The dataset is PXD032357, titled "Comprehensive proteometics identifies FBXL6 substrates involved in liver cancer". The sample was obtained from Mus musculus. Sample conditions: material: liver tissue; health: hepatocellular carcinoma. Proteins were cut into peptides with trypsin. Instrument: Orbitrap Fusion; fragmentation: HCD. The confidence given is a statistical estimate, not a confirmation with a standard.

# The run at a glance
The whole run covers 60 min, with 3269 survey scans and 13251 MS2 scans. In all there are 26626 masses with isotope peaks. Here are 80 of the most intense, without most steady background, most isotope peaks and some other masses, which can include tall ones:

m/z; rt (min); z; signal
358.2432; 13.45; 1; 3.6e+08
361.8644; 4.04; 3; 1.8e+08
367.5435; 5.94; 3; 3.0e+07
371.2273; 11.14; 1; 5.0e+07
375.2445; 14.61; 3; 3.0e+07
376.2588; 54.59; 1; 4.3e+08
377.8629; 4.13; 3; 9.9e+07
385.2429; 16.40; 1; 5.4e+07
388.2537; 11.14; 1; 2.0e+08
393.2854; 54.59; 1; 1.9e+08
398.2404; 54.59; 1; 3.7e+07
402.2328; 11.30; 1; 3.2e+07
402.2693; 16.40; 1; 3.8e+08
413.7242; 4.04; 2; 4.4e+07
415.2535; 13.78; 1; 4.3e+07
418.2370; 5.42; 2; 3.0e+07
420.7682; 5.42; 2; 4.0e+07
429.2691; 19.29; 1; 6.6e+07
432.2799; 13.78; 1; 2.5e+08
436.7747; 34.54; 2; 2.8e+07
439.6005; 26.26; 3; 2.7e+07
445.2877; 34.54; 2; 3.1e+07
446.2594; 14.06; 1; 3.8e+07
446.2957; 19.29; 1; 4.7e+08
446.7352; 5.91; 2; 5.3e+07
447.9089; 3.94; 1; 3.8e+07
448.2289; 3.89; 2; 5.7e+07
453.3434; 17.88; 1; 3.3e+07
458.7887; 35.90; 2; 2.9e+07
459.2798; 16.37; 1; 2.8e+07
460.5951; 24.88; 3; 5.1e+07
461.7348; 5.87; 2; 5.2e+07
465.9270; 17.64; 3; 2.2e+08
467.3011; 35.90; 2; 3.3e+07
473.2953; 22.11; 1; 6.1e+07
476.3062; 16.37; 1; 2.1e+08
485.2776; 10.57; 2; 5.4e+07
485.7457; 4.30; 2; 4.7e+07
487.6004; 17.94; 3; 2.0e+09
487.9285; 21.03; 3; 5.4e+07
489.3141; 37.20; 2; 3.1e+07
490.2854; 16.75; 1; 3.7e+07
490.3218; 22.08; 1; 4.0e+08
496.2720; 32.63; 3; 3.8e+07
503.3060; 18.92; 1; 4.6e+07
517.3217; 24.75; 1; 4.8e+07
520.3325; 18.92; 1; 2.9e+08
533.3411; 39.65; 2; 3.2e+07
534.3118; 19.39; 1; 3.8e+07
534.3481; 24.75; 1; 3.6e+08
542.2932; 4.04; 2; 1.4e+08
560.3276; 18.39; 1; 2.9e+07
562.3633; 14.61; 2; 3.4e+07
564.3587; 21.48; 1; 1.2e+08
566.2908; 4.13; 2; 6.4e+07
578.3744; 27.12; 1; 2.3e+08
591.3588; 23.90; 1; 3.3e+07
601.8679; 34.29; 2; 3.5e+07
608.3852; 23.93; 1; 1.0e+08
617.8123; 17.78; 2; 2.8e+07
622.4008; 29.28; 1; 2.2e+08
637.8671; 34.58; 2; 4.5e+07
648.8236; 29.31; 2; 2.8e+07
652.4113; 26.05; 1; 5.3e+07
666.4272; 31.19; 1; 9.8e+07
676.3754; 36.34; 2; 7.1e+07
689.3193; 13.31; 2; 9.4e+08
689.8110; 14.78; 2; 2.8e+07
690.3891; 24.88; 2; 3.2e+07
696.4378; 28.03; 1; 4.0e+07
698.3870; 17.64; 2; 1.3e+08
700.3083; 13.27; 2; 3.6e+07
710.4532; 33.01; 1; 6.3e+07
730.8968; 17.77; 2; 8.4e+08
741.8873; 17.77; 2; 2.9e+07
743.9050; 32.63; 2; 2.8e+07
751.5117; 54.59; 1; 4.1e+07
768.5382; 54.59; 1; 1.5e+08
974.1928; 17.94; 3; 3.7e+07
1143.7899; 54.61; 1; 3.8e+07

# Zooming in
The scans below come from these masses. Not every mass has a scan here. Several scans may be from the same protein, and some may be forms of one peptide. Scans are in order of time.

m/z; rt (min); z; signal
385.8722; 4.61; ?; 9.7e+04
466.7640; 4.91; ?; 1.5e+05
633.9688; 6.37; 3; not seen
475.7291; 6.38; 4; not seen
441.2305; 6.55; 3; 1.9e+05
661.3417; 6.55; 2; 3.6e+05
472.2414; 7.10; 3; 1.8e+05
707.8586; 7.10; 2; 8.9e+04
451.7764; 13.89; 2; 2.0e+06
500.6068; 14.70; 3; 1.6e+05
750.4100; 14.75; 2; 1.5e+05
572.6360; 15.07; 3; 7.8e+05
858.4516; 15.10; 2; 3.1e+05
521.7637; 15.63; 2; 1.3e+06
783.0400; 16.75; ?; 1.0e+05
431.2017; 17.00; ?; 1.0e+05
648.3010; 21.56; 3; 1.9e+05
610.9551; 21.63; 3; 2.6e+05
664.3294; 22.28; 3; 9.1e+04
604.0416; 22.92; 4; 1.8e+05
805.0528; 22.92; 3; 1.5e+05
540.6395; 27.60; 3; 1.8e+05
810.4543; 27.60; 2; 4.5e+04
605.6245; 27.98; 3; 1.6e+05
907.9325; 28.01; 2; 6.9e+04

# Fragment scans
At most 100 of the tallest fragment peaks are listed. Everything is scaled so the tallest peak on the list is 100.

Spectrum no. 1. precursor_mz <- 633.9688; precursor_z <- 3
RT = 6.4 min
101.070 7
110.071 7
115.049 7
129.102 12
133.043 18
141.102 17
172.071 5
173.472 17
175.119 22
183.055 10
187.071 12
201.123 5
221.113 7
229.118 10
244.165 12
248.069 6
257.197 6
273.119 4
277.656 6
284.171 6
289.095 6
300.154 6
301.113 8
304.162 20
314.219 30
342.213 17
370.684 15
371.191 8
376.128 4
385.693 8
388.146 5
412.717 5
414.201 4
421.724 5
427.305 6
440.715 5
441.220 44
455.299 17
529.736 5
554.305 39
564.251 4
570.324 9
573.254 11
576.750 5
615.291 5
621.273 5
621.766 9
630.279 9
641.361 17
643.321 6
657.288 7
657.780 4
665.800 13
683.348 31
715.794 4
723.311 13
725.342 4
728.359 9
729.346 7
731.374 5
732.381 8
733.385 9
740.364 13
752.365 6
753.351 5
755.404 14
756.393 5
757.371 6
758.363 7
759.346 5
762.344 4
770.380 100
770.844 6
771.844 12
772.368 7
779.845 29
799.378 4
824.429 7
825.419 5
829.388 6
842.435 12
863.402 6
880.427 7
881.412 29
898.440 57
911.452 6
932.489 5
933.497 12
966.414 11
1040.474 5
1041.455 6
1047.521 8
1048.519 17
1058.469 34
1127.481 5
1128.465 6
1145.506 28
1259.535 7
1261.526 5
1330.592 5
Ion assignments:
m/z 101.070: imm(Q)
m/z 110.071: imm(H)
m/z 133.043: imm(C(cam))
m/z 175.119: y1
m/z 187.071: DA internal
m/z 201.123: LD-CO internal
m/z 221.113: y3^2
m/z 229.118: LD internal
m/z 248.069: SC[Carbamidomethyl] internal
m/z 273.119: ANS internal
m/z 277.656: y4^2
m/z 289.095: C[Carbamidomethyl]Q internal
m/z 300.154: LDA internal
m/z 301.113: DAN internal
m/z 304.162: y2
m/z 314.219: a2
m/z 342.213: b2
m/z 376.128: SC[Carbamidomethyl]Q internal
m/z 385.693: y6^2
m/z 388.146: DANS internal
m/z 412.717: b7-H2O^2
m/z 414.201: LDAN internal
m/z 421.724: b7^2
m/z 427.305: a3
m/z 440.715: y7-H2O^2
m/z 441.220: y3
m/z 455.299: b3
m/z 529.736: y8^2
m/z 554.305: y4
m/z 564.251: y9-H2O^2
m/z 570.324: b4
m/z 573.254: y9^2
m/z 621.273: y10-H2O^2
m/z 621.766: y10-NH3^2
m/z 630.279: y10^2
m/z 641.361: b5
m/z 657.288: y11-NH3^2
m/z 665.800: y11^2
m/z 683.348: y5
m/z 723.311: y12^2
m/z 752.365: y6-H2O
m/z 753.351: y6-NH3
m/z 755.404: b6
m/z 770.380: y6
m/z 770.844: y13-H2O^2
m/z 779.845: y13^2
m/z 824.429: b7-H2O
m/z 825.419: b7-NH3
m/z 829.388: y14^2
m/z 842.435: b7
m/z 863.402: b14^2
m/z 880.427: y7-H2O
m/z 881.412: y7-NH3
m/z 898.440: y7
m/z 1041.455: y8-NH3
m/z 1058.469: y8
m/z 1127.481: y9-H2O
m/z 1128.465: y9-NH3
m/z 1145.506: y9
m/z 1259.535: y10
m/z 1330.592: y11
Best hit: K[GG]VLDANSC[Carbamidomethyl]QSELHER
Posterior probability: 99%
From: Serine/threonine-protein kinase MARK2 (Mark2, Q05512)

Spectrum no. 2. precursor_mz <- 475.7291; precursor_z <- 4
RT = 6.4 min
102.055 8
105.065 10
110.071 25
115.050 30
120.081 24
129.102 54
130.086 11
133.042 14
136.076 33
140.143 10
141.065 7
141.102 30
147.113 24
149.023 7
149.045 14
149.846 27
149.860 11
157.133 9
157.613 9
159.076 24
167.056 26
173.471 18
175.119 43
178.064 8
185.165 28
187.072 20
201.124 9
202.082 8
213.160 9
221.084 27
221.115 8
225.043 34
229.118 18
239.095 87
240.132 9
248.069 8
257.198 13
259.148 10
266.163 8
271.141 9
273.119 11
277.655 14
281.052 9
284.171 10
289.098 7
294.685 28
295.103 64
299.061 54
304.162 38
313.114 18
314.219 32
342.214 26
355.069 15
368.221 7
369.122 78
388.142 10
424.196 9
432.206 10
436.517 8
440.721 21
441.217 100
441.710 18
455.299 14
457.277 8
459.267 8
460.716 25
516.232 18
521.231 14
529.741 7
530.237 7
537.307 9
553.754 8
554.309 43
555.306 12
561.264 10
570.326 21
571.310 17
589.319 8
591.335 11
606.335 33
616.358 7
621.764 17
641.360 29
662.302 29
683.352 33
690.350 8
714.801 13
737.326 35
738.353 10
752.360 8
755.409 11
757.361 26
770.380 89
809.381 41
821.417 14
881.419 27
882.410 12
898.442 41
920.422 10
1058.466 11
Same neutral mass as scan 1, in a different charge state and at about the same time. Shared peaks include scan 1's y3^2, y4, y4^2, y5, y6, y7, y8 and y8^2.
Ion assignments:
m/z 102.055: imm(E)
m/z 110.071: imm(H)
m/z 133.042: imm(C(cam))
m/z 175.119: y1
m/z 221.115: y3^2
m/z 273.119: ANS internal
m/z 277.655: y4^2
m/z 304.162: y2
m/z 314.219: a2
m/z 342.214: b2
m/z 424.196: y3-NH3
m/z 440.721: y7-H2O^2
m/z 441.217: y3
m/z 455.299: b3
m/z 521.231: y8-NH3^2
m/z 529.741: y8^2
m/z 554.309: y4
m/z 570.326: b4
m/z 621.764: y10-NH3^2
m/z 641.360: b5
m/z 683.352: y5
m/z 714.801: y12-NH3^2
m/z 752.360: y6-H2O
m/z 755.409: b6
m/z 770.380: y6
m/z 881.419: y7-NH3
m/z 898.442: y7
m/z 1058.466: y8
Best hit: K[GG]VLDANSC[Carbamidomethyl]QSELHER
Posterior probability: 99%
From: Serine/threonine-protein kinase MARK2 (Mark2, Q05512)

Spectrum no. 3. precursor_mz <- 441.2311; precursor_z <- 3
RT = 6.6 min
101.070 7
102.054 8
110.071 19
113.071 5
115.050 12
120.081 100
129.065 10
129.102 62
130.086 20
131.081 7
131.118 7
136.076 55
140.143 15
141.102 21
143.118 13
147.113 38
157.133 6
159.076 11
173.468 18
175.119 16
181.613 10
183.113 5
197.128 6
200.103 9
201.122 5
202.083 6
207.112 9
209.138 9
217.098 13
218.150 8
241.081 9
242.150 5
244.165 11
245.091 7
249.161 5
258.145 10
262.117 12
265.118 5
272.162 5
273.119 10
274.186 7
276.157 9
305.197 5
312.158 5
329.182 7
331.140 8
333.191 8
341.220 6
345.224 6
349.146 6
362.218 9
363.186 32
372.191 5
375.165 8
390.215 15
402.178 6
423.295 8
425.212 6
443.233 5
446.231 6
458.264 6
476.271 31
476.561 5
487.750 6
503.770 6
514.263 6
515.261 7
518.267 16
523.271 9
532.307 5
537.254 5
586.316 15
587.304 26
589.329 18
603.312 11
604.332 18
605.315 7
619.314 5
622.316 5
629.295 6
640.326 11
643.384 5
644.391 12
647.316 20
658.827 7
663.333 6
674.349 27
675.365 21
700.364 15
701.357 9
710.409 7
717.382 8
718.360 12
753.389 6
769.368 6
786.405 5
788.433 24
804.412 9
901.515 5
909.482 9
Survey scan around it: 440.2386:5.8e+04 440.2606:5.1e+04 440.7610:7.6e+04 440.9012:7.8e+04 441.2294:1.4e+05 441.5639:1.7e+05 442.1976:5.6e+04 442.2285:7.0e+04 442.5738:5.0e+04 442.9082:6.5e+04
Ion assignments:
m/z 101.070: imm(Q)
m/z 102.054: imm(E)
m/z 120.081: imm(F)
m/z 129.102: y1-H2O
m/z 130.086: y1-NH3
m/z 147.113: y1
m/z 258.145: y2-H2O
m/z 276.157: y2
m/z 329.182: y6-H2O^2
m/z 362.218: a2
m/z 363.186: y3
m/z 390.215: b2
m/z 458.264: y4-H2O
m/z 476.271: y4
m/z 515.261: b8-NH3^2
m/z 518.267: b3
m/z 586.316: y5-H2O
m/z 587.304: y5-NH3
m/z 604.332: y5
m/z 629.295: b4-H2O
m/z 647.316: b4
m/z 675.365: y6
m/z 718.360: b5
m/z 786.405: y7-H2O
m/z 804.412: y7
Best hit: K[GG]FQEAQLSEK
Posterior probability: 99%
From: Nuclear pore complex protein Nup155 (Nup155, Q99P88)

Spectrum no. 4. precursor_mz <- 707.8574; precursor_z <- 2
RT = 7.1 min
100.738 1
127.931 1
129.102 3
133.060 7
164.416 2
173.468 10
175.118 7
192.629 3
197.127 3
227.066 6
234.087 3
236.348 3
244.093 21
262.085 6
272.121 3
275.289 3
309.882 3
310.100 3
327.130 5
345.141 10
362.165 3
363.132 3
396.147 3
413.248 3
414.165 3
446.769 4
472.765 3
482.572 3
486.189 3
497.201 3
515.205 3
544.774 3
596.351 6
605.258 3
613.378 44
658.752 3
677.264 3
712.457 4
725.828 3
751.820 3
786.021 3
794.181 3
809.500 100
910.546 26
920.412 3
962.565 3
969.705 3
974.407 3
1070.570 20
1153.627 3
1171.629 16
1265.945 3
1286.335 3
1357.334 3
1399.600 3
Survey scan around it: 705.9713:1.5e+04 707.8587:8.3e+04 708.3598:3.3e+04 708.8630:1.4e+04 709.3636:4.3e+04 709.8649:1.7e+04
Ion assignments:
m/z 175.118: y1
m/z 197.127: PV internal
m/z 227.066: b2-NH3
m/z 244.093: b2
m/z 262.085: TC[Carbamidomethyl] internal
m/z 327.130: b3-H2O
m/z 345.141: b3
m/z 363.132: TC[Carbamidomethyl]T internal
m/z 446.769: y7-H2O^2
m/z 596.351: y4-NH3
m/z 613.378: y4
m/z 712.457: y5
m/z 809.500: y6
m/z 910.546: y7
m/z 1070.570: y8
m/z 1153.627: y9-H2O
m/z 1171.629: y9
Best hit: DQTC[Carbamidomethyl]TPVPVK[GG]R
Posterior probability: 99%
From: Dihydropyrimidinase (Dpys, Q9EQF5)

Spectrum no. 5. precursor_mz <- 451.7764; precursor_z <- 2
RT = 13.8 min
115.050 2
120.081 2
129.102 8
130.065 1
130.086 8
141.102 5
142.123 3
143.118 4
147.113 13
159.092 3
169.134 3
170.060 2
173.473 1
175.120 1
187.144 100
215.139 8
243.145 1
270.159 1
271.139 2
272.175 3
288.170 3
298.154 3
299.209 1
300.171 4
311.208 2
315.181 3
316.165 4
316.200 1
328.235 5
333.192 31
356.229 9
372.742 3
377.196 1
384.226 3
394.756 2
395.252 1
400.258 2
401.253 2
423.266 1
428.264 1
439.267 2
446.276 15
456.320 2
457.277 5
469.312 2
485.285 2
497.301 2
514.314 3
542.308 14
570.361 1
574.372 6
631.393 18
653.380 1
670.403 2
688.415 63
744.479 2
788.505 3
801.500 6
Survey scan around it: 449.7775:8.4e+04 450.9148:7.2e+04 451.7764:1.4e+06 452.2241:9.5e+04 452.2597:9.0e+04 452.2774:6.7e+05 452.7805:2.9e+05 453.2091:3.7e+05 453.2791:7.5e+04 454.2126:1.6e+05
Ion assignments:
m/z 129.102: y1-H2O
m/z 130.086: y1-NH3
m/z 147.113: y1
m/z 159.092: imm(W)
m/z 315.181: y2-H2O
m/z 316.165: y2-NH3
m/z 333.192: y2
m/z 394.756: y6^2
m/z 428.264: y3-H2O
m/z 439.267: b4-H2O
m/z 446.276: y3
m/z 456.320: TLKL internal
m/z 457.277: b4
m/z 570.361: b5
m/z 574.372: y4
m/z 788.505: y6
Best hit: NTLKLWK
Posterior probability: 99%
From: Dynein, axonemal, heavy chain 10 (Dnah10, D3YYQ8)

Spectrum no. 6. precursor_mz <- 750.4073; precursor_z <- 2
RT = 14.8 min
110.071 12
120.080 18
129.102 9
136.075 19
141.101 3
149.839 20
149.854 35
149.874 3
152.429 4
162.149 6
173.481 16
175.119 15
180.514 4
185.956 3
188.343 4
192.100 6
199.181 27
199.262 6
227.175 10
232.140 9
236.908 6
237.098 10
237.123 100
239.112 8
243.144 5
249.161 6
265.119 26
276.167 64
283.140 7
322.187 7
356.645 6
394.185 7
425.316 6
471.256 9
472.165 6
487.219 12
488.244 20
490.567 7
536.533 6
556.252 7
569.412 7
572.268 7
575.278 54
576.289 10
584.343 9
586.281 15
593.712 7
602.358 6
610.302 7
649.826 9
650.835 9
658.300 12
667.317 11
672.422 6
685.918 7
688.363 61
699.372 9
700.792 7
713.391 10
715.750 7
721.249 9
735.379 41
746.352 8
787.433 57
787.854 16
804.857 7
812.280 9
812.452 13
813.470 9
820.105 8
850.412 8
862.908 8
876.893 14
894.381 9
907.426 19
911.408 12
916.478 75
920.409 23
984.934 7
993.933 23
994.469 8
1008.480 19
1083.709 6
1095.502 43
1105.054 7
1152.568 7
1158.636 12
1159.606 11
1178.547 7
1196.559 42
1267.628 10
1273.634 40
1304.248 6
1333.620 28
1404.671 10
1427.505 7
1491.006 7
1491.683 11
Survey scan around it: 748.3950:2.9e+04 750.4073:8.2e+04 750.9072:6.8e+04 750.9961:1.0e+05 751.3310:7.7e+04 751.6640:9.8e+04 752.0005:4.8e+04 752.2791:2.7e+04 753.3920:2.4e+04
Ion assignments:
m/z 175.119: y1
m/z 199.181: a2
m/z 227.175: b2
m/z 276.167: y2
m/z 471.256: IDK[GG] internal
m/z 488.244: y4
m/z 575.278: y5
m/z 584.343: b4
m/z 586.281: DK[GG]EV internal
m/z 688.363: y6
m/z 713.391: b5
m/z 787.433: y7
m/z 812.452: b6
m/z 916.478: y8
m/z 1273.634: y10
Best hit: LIDK[GG]EVISPDTR
Posterior probability: 99%
From: NADH-cytochrome b5 reductase 3 (Cyb5r3, Q9DCN2)
Likely co-fragmented peptide: TYFSC[Carbamidomethyl]TSAHTSTGDGTAMVTR, charge 3, m/z 751.00; its peaks: b2 265.119, y7 735.379, y8 850.412, y9 907.426, y10 1008.480, y12 1196.559, y13 1333.620, y15 1491.683

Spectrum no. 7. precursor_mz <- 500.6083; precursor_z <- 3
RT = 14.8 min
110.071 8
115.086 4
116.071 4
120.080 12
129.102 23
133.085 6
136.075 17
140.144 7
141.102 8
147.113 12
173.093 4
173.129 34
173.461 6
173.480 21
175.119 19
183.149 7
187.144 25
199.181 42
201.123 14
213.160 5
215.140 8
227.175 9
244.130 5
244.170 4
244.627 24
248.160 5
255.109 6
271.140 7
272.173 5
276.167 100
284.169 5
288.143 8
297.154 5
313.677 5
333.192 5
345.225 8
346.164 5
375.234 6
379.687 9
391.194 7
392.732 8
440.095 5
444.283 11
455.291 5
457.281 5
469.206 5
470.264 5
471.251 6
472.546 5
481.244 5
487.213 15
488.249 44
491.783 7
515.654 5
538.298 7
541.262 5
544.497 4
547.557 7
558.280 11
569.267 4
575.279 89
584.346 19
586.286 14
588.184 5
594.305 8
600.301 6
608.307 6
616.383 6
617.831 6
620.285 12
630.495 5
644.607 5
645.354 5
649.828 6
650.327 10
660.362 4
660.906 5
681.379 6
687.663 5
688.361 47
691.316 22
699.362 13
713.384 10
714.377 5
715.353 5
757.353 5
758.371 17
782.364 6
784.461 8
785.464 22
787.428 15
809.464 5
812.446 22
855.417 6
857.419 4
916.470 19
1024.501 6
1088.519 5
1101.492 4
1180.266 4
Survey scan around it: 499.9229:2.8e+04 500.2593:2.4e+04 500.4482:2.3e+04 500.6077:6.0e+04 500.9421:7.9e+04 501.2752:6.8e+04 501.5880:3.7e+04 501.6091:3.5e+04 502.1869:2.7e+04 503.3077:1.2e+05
The same neutral mass as scan 6, at another charge and at about the same time. The peaks in common include scan 6's b6, y1, y2, y4, y5, y6, y7 and y8.
Ion assignments:
m/z 173.129: IS-CO internal
m/z 175.119: y1
m/z 199.181: a2
m/z 201.123: IS internal
m/z 213.160: VI internal
m/z 227.175: b2
m/z 244.627: y4^2
m/z 276.167: y2
m/z 288.143: y5^2
m/z 391.194: y3
m/z 469.206: DK[GG]E-H2O internal
m/z 487.213: DK[GG]E internal
m/z 488.249: y4
m/z 575.279: y5
m/z 584.346: b4
m/z 586.286: DK[GG]EV internal
m/z 600.301: IDK[GG]E internal
m/z 688.361: y6
m/z 713.384: b5
m/z 784.461: a6
m/z 787.428: y7
m/z 812.446: b6
m/z 916.470: y8
Best hit: LIDK[GG]EVISPDTR
Posterior probability: 99%
From: NADH-cytochrome b5 reductase 3 (Cyb5r3, Q9DCN2)

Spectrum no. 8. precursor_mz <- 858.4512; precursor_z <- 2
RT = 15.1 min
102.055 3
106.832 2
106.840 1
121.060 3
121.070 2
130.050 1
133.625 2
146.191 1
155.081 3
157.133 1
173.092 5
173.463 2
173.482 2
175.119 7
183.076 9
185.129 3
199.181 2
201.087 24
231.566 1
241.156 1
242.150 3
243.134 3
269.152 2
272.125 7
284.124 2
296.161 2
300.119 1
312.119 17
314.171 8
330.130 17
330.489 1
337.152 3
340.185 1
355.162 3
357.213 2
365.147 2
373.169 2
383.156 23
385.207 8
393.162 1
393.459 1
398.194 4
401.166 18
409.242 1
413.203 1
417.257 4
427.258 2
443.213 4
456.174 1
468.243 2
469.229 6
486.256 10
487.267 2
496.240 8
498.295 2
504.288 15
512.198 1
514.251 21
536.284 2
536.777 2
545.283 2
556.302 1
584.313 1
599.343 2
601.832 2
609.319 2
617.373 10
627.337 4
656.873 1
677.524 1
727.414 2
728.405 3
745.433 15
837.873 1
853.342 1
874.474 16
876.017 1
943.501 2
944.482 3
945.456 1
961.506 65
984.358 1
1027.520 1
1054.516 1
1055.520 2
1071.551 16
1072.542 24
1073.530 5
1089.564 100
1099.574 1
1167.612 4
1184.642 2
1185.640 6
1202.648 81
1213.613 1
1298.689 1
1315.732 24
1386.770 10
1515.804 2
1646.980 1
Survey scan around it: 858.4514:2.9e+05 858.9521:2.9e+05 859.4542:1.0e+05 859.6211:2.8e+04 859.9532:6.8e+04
Ion assignments:
m/z 102.055: a1
m/z 157.133: AL-CO internal
m/z 173.092: a2
m/z 175.119: y1
m/z 183.076: b2-H2O
m/z 185.129: AL internal
m/z 201.087: b2
m/z 242.150: IQ internal
m/z 272.125: AEA internal
m/z 296.161: EAL-H2O internal
m/z 312.119: b3-H2O
m/z 314.171: EAL internal
m/z 330.130: b3
m/z 373.169: a4
m/z 383.156: b4-H2O
m/z 385.207: AEAL internal
m/z 401.166: b4
m/z 417.257: y2
m/z 427.258: EALI internal
m/z 486.256: a5
m/z 487.267: y3-NH3
m/z 496.240: b5-H2O
m/z 504.288: y3
m/z 514.251: b5
m/z 536.284: y8-H2O^2
m/z 536.777: y8-NH3^2
m/z 545.283: y8^2
m/z 599.343: a6
m/z 601.832: y9^2
m/z 609.319: b6-H2O
m/z 617.373: y4
m/z 627.337: b6
m/z 727.414: y5-H2O
m/z 728.405: y5-NH3
m/z 745.433: y5
m/z 874.474: y6
m/z 943.501: y7-H2O
m/z 944.482: y7-NH3
m/z 961.506: y7
m/z 1071.551: y8-H2O
m/z 1072.542: y8-NH3
m/z 1089.564: y8
m/z 1184.642: y9-H2O
m/z 1202.648: y9
m/z 1315.732: y10
m/z 1386.770: y11
m/z 1515.804: y12
Best hit: EAEALIQSEQLSK[GG]R
Posterior probability: 99%
From: Antiviral innate immune response effector IFIT1 (Ifit1, Q64282)

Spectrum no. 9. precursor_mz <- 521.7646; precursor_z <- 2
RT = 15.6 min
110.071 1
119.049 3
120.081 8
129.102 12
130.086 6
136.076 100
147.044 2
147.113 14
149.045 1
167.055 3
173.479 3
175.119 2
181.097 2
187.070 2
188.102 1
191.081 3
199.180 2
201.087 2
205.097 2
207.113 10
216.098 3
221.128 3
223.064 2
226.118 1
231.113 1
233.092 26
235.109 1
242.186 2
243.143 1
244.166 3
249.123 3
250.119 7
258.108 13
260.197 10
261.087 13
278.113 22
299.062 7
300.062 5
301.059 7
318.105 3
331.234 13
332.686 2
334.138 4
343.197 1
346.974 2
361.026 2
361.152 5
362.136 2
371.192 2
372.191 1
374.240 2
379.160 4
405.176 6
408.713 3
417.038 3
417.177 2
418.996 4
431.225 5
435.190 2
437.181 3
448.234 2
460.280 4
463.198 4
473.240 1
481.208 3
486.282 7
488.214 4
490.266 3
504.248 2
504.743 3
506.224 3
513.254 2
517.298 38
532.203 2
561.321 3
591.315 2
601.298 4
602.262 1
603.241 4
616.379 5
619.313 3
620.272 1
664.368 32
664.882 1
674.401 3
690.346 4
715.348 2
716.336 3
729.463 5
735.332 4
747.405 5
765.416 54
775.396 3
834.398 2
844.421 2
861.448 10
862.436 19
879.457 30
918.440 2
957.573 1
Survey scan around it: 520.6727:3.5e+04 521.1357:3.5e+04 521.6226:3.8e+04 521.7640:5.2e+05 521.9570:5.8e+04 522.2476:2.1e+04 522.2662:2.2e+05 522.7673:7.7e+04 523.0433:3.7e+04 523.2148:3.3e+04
Ion assignments:
m/z 120.081: imm(F)
m/z 129.102: y1-H2O
m/z 130.086: y1-NH3
m/z 136.076: imm(Y)
m/z 147.113: y1
m/z 187.070: GE internal
m/z 188.102: NT-CO internal
m/z 201.087: EA internal
m/z 205.097: FG internal
m/z 216.098: NT internal
m/z 221.128: TF-CO internal
m/z 231.113: TF-H2O internal
m/z 242.186: y2-H2O
m/z 249.123: TF internal
m/z 250.119: a2
m/z 258.108: GEA internal
m/z 260.197: y2
m/z 261.087: b2-NH3
m/z 278.113: b2
m/z 331.234: y3
m/z 332.686: y6^2
m/z 334.138: FGE internal
m/z 361.152: b3-H2O
m/z 362.136: b3-NH3
m/z 371.192: GEAL internal
m/z 379.160: b3
m/z 405.176: FGEA internal
m/z 431.225: y8-H2O^2
m/z 435.190: TFGE internal
m/z 460.280: y4
m/z 513.254: precursor-NH3^2
m/z 517.298: y5
m/z 664.368: y6
m/z 747.405: y7-H2O
m/z 765.416: y7
m/z 861.448: y8-H2O
m/z 862.436: y8-NH3
m/z 879.457: y8
Best hit: YNTFGEALK
Posterior probability: 99%
From: Carbonic anhydrase 3 (Ca3, P16015)

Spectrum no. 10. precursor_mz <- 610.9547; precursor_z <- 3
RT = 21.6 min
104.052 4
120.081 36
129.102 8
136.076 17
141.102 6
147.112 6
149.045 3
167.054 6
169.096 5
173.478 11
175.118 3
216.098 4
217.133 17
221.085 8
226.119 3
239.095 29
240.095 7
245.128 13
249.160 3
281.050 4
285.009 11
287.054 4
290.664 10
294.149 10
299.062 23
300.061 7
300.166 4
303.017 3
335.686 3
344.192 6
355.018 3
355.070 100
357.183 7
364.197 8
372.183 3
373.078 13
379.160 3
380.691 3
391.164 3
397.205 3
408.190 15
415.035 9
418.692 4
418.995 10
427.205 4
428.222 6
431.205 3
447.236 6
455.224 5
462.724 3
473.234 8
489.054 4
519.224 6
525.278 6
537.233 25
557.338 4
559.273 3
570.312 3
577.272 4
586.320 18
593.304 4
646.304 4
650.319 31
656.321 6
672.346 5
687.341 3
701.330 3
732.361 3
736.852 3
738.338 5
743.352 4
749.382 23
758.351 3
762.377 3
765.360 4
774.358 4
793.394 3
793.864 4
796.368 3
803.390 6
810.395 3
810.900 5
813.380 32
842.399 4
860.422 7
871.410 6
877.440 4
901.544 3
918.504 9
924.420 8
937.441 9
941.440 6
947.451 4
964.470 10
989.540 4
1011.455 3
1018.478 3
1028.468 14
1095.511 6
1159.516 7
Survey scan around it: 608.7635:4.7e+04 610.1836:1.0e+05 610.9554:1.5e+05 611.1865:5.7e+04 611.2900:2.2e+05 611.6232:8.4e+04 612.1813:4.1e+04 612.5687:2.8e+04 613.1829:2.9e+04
Ion assignments:
m/z 104.052: imm(M)
m/z 120.081: imm(F)
m/z 129.102: y1-H2O
m/z 136.076: imm(Y)
m/z 147.112: y1
m/z 217.133: a2
m/z 226.119: PAG internal
m/z 245.128: b2
m/z 294.149: y2
m/z 344.192: y3-CH4SO
m/z 379.160: SQY internal
m/z 391.164: y3-NH3
m/z 408.190: y3
m/z 428.222: AGGK[GG] internal
m/z 431.205: GK[GG]M internal
m/z 473.234: y4-CH4SO
m/z 519.224: y4-H2O
m/z 525.278: PAGGK[GG] internal
m/z 537.233: y4
m/z 586.320: y5-CH4SO
m/z 650.319: y5
m/z 656.321: PAGGK[GG]M internal
m/z 672.346: b6
m/z 701.330: y10^2
m/z 749.382: y6-CH4SO
m/z 758.351: y12^2
m/z 793.864: y13^2
m/z 803.390: b7
m/z 810.395: y14-CH4SO^2
m/z 810.900: y14-CH4SO^2 iso1
m/z 813.380: y6
m/z 842.399: y14^2
m/z 877.440: y7-CH4SO
m/z 924.420: y7-NH3
m/z 941.440: y7
m/z 964.470: y8-CH4SO
m/z 1011.455: y8-NH3
m/z 1018.478: b9
m/z 1028.468: y8
m/z 1095.511: y9-CH4SO
m/z 1159.516: y9
Best hit: FPAGGK[GG]MSQYLENM[Oxidation]K
Posterior probability: 99%
From: NADH-cytochrome b5 reductase 3 (Cyb5r3, Q9DCN2)

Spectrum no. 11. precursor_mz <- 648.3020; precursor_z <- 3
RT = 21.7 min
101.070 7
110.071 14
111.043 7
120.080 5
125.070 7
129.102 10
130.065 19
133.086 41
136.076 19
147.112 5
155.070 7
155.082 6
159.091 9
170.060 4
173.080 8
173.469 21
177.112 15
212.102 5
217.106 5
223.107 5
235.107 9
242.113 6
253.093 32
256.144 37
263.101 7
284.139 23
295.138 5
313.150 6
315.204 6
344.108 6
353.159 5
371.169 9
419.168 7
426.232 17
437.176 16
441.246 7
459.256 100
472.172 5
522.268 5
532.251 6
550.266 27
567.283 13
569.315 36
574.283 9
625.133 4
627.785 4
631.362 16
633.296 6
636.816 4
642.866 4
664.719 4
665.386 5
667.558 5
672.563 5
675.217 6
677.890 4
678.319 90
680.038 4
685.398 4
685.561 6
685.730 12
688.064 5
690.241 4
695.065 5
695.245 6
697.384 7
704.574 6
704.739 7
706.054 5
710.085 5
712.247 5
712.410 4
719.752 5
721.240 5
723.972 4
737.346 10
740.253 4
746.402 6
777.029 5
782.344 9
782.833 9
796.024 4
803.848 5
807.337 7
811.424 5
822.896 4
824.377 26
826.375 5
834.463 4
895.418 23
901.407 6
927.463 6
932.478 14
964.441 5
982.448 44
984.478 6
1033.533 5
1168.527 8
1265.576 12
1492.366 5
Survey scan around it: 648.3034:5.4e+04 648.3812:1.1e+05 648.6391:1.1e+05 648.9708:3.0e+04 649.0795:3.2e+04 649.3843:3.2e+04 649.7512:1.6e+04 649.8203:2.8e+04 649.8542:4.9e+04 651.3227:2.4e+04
Ion assignments:
m/z 101.070: imm(Q)
m/z 110.071: imm(H)
m/z 129.102: y1-H2O
m/z 136.076: imm(Y)
m/z 147.112: y1
m/z 155.082: PG internal
m/z 159.091: imm(W)
m/z 242.113: PGS internal
m/z 253.093: b2
m/z 256.144: PW-CO internal
m/z 284.139: PW internal
m/z 313.150: PGSA internal
m/z 353.159: PWS-H2O internal
m/z 371.169: PWS internal
m/z 419.168: b4-H2O
m/z 426.232: PSLQ internal
m/z 437.176: b4
m/z 441.246: y5-H2O
m/z 459.256: y5
m/z 522.268: a5
m/z 532.251: b5-H2O
m/z 550.266: b5
m/z 574.283: y6
m/z 633.296: y12^2
m/z 678.319: b6
m/z 737.346: y7
m/z 782.344: b14-H2O^2
m/z 782.833: b14-NH3^2
m/z 824.377: y8
m/z 895.418: y9
m/z 964.441: y10-H2O
m/z 982.448: y10
m/z 1168.527: y11
m/z 1265.576: y12
Best hit: HDPSLQPWSASYDPGSAK
Posterior probability: 99%
From: Carbonic anhydrase 3 (Ca3, P16015)

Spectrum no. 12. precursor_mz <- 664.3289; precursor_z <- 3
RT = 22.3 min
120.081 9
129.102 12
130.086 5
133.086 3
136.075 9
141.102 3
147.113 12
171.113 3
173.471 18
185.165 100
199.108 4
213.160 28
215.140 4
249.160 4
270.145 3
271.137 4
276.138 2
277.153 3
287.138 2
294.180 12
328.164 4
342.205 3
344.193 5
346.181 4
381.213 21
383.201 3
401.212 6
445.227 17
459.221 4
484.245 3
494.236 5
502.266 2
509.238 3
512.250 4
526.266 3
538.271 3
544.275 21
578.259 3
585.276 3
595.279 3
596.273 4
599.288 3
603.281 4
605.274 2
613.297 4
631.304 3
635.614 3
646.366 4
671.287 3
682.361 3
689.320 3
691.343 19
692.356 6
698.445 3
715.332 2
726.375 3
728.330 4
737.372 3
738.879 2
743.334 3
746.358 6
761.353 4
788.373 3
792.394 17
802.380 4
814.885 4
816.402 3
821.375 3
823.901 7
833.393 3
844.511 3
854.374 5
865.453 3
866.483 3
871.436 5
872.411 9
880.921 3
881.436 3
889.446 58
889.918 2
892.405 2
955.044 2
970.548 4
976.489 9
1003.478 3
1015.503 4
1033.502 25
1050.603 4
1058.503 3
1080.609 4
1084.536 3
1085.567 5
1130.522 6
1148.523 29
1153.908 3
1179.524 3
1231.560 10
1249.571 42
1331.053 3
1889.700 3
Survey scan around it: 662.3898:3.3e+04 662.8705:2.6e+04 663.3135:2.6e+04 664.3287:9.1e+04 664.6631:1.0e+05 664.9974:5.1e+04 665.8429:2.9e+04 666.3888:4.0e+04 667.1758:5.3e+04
Ion assignments:
m/z 120.081: imm(F)
m/z 129.102: y1-H2O
m/z 130.086: y1-NH3
m/z 136.075: imm(Y)
m/z 147.113: y1
m/z 171.113: PT-CO internal
m/z 185.165: a2
m/z 199.108: PT internal
m/z 213.160: b2
m/z 277.153: y2-NH3
m/z 294.180: y2
m/z 342.205: b3
m/z 344.193: TK[GG] internal
m/z 346.181: y5^2
m/z 381.213: y3
m/z 383.201: GTK[GG]-H2O internal
m/z 401.212: GTK[GG] internal
m/z 445.227: y7^2
m/z 459.221: K[GG]TD internal
m/z 502.266: GTK[GG]T internal
m/z 509.238: PTFY internal
m/z 526.266: y4-H2O
m/z 544.275: y4
m/z 596.273: PTFYS internal
m/z 631.304: y16^3
m/z 691.343: y5
m/z 746.358: y12^2
m/z 788.373: y13-NH3^2
m/z 792.394: y6
m/z 816.402: y14-H2O^2
m/z 871.436: y7-H2O
m/z 872.411: y7-NH3
m/z 880.921: y15-H2O^2
m/z 889.446: y7
m/z 889.918: y15^2
m/z 976.489: y8
m/z 1015.503: b9
m/z 1033.502: y9
m/z 1084.536: b10-H2O
m/z 1130.522: y10-H2O
m/z 1148.523: y10
m/z 1231.560: y11-H2O
m/z 1249.571: y11
Best hit: VIEGTK[GG]TDGSPTFYSFK
Posterior probability: 99%
From: Kininogen-1 (Kng1, O08677)

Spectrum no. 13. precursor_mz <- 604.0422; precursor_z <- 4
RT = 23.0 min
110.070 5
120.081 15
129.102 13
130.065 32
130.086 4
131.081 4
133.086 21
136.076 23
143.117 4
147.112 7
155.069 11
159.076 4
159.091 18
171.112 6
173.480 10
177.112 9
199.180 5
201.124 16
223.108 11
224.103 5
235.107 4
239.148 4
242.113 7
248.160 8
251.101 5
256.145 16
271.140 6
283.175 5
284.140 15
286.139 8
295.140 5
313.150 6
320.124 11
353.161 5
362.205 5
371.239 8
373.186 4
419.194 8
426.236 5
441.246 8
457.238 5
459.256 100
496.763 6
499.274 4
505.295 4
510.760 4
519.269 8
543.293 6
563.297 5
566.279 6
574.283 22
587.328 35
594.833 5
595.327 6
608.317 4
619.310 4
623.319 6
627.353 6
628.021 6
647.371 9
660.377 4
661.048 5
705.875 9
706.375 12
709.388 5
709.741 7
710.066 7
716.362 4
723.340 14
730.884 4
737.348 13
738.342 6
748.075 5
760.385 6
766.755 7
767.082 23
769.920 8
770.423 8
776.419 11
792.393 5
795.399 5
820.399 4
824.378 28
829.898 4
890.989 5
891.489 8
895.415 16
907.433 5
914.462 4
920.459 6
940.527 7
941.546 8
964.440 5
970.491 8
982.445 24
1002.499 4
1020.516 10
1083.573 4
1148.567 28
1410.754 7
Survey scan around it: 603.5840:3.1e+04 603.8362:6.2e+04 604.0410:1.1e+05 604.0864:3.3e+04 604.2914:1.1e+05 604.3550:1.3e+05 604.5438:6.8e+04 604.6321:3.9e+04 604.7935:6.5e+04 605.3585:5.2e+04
Compared with scan 11, this peptide measures about 470.26 Da heavier. Shared peaks include that scan's y1, y5, y6, y7, y8, y9 and y10. Shifted by that mass: that scan's b2 to 723.340 (b5 here), b4 to 907.433 (b7 here), b5 to 1020.516 (b8 here), b6 to 1148.567 (b9 here).
Ion assignments:
m/z 110.070: imm(H)
m/z 129.102: y1-H2O
m/z 130.086: y1-NH3
m/z 131.081: SA-CO internal
m/z 136.076: imm(Y)
m/z 147.112: y1
m/z 159.076: SA internal
m/z 159.091: imm(W)
m/z 201.124: a2
m/z 223.108: SY-CO internal
m/z 224.103: PGS-H2O internal
m/z 242.113: PGS internal
m/z 251.101: SY internal
m/z 256.145: PW-CO internal
m/z 284.140: PW internal
m/z 313.150: PGSA internal
m/z 362.205: y4
m/z 426.236: PSLQ internal
m/z 441.246: y5-H2O
m/z 459.256: y5
m/z 510.760: b8^2
m/z 566.279: b9-NH3^2
m/z 574.283: y6
m/z 608.317: b4
m/z 623.319: b10^2
m/z 716.362: b11^2
m/z 723.340: b5
m/z 737.348: y7
m/z 795.399: b13^2
m/z 820.399: b6
m/z 824.378: y8
m/z 829.898: b14-H2O^2
m/z 895.415: y9
m/z 907.433: b7
m/z 964.440: y10-H2O
m/z 982.445: y10
m/z 1002.499: b8-H2O
m/z 1020.516: b8
m/z 1148.567: b9
Best hit: DIK[GG]HDPSLQPWSASYDPGSAK
Posterior probability: 99%
From: Carbonic anhydrase 3 (Ca3, P16015)

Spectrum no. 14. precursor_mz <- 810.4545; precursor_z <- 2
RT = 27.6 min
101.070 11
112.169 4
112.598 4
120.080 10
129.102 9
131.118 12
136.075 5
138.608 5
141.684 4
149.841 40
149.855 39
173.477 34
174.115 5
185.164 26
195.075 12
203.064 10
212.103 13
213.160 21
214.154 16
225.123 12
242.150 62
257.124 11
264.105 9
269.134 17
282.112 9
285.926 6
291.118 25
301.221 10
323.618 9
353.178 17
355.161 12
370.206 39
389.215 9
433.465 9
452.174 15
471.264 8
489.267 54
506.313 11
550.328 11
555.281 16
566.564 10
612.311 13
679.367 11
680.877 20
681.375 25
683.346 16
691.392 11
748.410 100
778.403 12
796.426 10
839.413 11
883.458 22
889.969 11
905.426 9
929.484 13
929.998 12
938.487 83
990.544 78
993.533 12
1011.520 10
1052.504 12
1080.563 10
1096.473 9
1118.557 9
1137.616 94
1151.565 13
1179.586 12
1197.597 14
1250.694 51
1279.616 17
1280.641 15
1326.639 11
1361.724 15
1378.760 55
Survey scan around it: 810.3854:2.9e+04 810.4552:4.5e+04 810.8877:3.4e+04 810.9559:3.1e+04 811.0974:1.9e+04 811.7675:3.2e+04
Ion assignments:
m/z 101.070: imm(Q)
m/z 120.080: imm(F)
m/z 214.154: a2
m/z 225.123: b2-NH3
m/z 242.150: b2
m/z 257.124: QQ internal
m/z 353.178: b3-NH3
m/z 370.206: b3
m/z 389.215: QLF internal
m/z 506.313: y4
m/z 681.375: y11-NH3^2
m/z 691.392: y6
m/z 748.410: y7
m/z 990.544: y8
m/z 1137.616: y9
m/z 1250.694: y10
m/z 1361.724: y11-NH3
m/z 1378.760: y11
Best hit: LQQLFK[GG]GGQFAIR
Posterior probability: 99%
From: Mitochondrial import receptor subunit TOM7 homolog (Tomm7, Q9D173)

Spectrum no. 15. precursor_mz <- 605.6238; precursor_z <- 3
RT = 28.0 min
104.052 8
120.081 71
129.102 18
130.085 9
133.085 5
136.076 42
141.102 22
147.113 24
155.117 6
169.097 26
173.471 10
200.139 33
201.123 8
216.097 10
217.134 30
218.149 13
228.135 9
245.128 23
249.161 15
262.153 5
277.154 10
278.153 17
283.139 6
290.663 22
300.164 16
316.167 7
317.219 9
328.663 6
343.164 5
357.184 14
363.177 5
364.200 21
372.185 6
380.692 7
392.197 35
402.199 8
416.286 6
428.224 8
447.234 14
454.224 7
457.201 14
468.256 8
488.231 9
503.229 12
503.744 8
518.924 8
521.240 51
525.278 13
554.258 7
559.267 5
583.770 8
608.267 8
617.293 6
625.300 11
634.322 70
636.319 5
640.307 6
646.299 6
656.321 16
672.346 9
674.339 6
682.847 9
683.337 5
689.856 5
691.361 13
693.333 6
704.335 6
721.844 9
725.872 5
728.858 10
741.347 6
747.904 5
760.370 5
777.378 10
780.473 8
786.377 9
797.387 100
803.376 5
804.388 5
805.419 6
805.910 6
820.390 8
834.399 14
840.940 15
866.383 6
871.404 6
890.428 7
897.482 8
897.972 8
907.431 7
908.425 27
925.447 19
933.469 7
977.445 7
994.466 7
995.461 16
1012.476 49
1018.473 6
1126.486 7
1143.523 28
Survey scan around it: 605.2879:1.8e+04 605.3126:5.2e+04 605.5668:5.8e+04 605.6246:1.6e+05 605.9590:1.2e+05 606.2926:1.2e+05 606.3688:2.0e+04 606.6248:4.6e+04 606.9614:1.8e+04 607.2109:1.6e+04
Against scan 10, this peptide measures about 15.99 Da lighter. Recurring here: scan 10's b2, b6, b9 and y1. Moved by the same mass: that scan's y2 to 278.153, y3 to 392.197, y4 to 521.240, y5 to 634.322, y6 to 797.387.
Ion assignments:
m/z 104.052: imm(M)
m/z 120.081: imm(F)
m/z 129.102: y1-H2O
m/z 130.085: y1-NH3
m/z 136.076: imm(Y)
m/z 141.102: PA-CO internal
m/z 147.113: y1
m/z 169.097: PA internal
m/z 216.097: SQ internal
m/z 217.134: a2
m/z 245.128: b2
m/z 249.161: YL-CO internal
m/z 277.154: YL internal
m/z 278.153: y2
m/z 283.139: PAGG internal
m/z 316.167: b3
m/z 392.197: y3
m/z 402.199: b7^2
m/z 428.224: AGGK[GG] internal
m/z 454.224: y7-H2O^2
m/z 488.231: GGK[GG]M internal
m/z 503.229: y4-H2O
m/z 521.240: y4
m/z 525.278: PAGGK[GG] internal
m/z 617.293: y5-NH3
m/z 634.322: y5
m/z 656.321: PAGGK[GG]M internal
m/z 672.346: b6
m/z 693.333: y10^2
m/z 721.844: y11^2
m/z 741.347: y12-H2O^2
m/z 797.387: y6
m/z 834.399: y14^2
m/z 890.428: b8
m/z 907.431: y7-H2O
m/z 908.425: y7-NH3
m/z 925.447: y7
m/z 994.466: y8-H2O
m/z 995.461: y8-NH3
m/z 1012.476: y8
m/z 1018.473: b9
m/z 1126.486: y9-NH3
m/z 1143.523: y9
Best hit: FPAGGK[GG]MSQYLENMK
Posterior probability: 99%
From: NADH-cytochrome b5 reductase 3 (Cyb5r3, Q9DCN2)

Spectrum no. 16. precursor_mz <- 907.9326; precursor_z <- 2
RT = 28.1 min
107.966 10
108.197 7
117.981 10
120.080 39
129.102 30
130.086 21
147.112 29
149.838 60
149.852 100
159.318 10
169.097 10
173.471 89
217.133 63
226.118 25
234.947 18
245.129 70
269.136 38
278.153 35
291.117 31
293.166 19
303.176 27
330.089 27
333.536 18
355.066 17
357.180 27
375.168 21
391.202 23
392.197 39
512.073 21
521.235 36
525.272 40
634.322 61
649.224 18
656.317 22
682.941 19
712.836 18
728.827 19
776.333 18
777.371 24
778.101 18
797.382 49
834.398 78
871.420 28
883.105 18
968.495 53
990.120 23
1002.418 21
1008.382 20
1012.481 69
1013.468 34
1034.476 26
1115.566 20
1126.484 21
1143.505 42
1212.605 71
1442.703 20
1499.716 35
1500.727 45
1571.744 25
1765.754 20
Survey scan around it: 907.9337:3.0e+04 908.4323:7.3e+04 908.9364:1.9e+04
Same neutral mass as scan 15, in a different charge state and at about the same time. Recurring here: that scan's y2, y3, y4, y5, y6, y8, y9 and y14^2.
Ion assignments:
m/z 120.080: imm(F)
m/z 129.102: y1-H2O
m/z 130.086: y1-NH3
m/z 147.112: y1
m/z 217.133: a2
m/z 226.118: PAG internal
m/z 245.129: b2
m/z 278.153: y2
m/z 357.180: LEN internal
m/z 375.168: y3-NH3
m/z 392.197: y3
m/z 521.235: y4
m/z 634.322: y5
m/z 656.317: PAGGK[GG]M internal
m/z 712.836: y11-H2O^2
m/z 777.371: y13-NH3^2
m/z 797.382: y6
m/z 834.398: y14^2
m/z 1012.481: y8
m/z 1126.484: y9-NH3
m/z 1143.505: y9
m/z 1442.703: y11
m/z 1499.716: y12
m/z 1500.727: y12 iso1
Best hit: FPAGGK[GG]MSQYLENMK
Posterior probability: 99%
From: NADH-cytochrome b5 reductase 3 (Cyb5r3, Q9DCN2)

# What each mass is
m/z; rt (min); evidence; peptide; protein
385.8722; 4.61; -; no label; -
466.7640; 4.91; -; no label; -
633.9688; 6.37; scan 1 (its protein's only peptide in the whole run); K[GG]VLDANSC[Carbamidomethyl]QSELHER; Mark2 (rests on one peptide)
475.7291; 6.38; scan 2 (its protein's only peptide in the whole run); K[GG]VLDANSC[Carbamidomethyl]QSELHER; Mark2 (rests on one peptide)
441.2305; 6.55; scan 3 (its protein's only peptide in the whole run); K[GG]FQEAQLSEK; Nup155 (rests on one peptide)
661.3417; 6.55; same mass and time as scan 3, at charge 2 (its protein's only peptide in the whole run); K[GG]FQEAQLSEK; Nup155 (rests on one peptide)
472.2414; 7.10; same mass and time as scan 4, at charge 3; DQTC[Carbamidomethyl]TPVPVK[GG]R; Dpys
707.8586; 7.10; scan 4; DQTC[Carbamidomethyl]TPVPVK[GG]R; Dpys
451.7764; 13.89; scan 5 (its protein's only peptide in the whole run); NTLKLWK; Dnah10 (rests on one peptide)
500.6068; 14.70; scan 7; LIDK[GG]EVISPDTR; Cyb5r3
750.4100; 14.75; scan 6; LIDK[GG]EVISPDTR; Cyb5r3
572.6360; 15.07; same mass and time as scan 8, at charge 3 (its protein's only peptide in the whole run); EAEALIQSEQLSK[GG]R; Ifit1 (rests on one peptide)
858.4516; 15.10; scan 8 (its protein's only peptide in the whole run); EAEALIQSEQLSK[GG]R; Ifit1 (rests on one peptide)
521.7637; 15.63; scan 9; YNTFGEALK; Ca3
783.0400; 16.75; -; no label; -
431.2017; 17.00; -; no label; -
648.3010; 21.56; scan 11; HDPSLQPWSASYDPGSAK; Ca3
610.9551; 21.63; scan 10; FPAGGK[GG]MSQYLENM[Oxidation]K; Cyb5r3
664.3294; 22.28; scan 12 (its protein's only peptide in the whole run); VIEGTK[GG]TDGSPTFYSFK; Kng1 (rests on one peptide)
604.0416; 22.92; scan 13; DIK[GG]HDPSLQPWSASYDPGSAK; Ca3
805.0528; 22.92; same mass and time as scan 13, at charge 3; DIK[GG]HDPSLQPWSASYDPGSAK; Ca3
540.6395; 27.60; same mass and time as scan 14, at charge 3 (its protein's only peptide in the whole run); LQQLFK[GG]GGQFAIR; Tomm7 (rests on one peptide)
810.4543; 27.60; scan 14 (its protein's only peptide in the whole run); LQQLFK[GG]GGQFAIR; Tomm7 (rests on one peptide)
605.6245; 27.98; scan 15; FPAGGK[GG]MSQYLENMK; Cyb5r3
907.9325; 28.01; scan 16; FPAGGK[GG]MSQYLENMK; Cyb5r3

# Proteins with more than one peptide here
- Scans 6, 7, 10, 15 and 16: 2 peptides of NADH-cytochrome b5 reductase 3 (Cyb5r3, Q9DCN2). These scans cover residues 47-58 and 121-135 of its 301 residues.
- Scans 9, 11 and 13: 3 peptides of Carbonic anhydrase 3 (Ca3, P16015). These scans cover residues 37-57 and 127-135 of its 260 residues.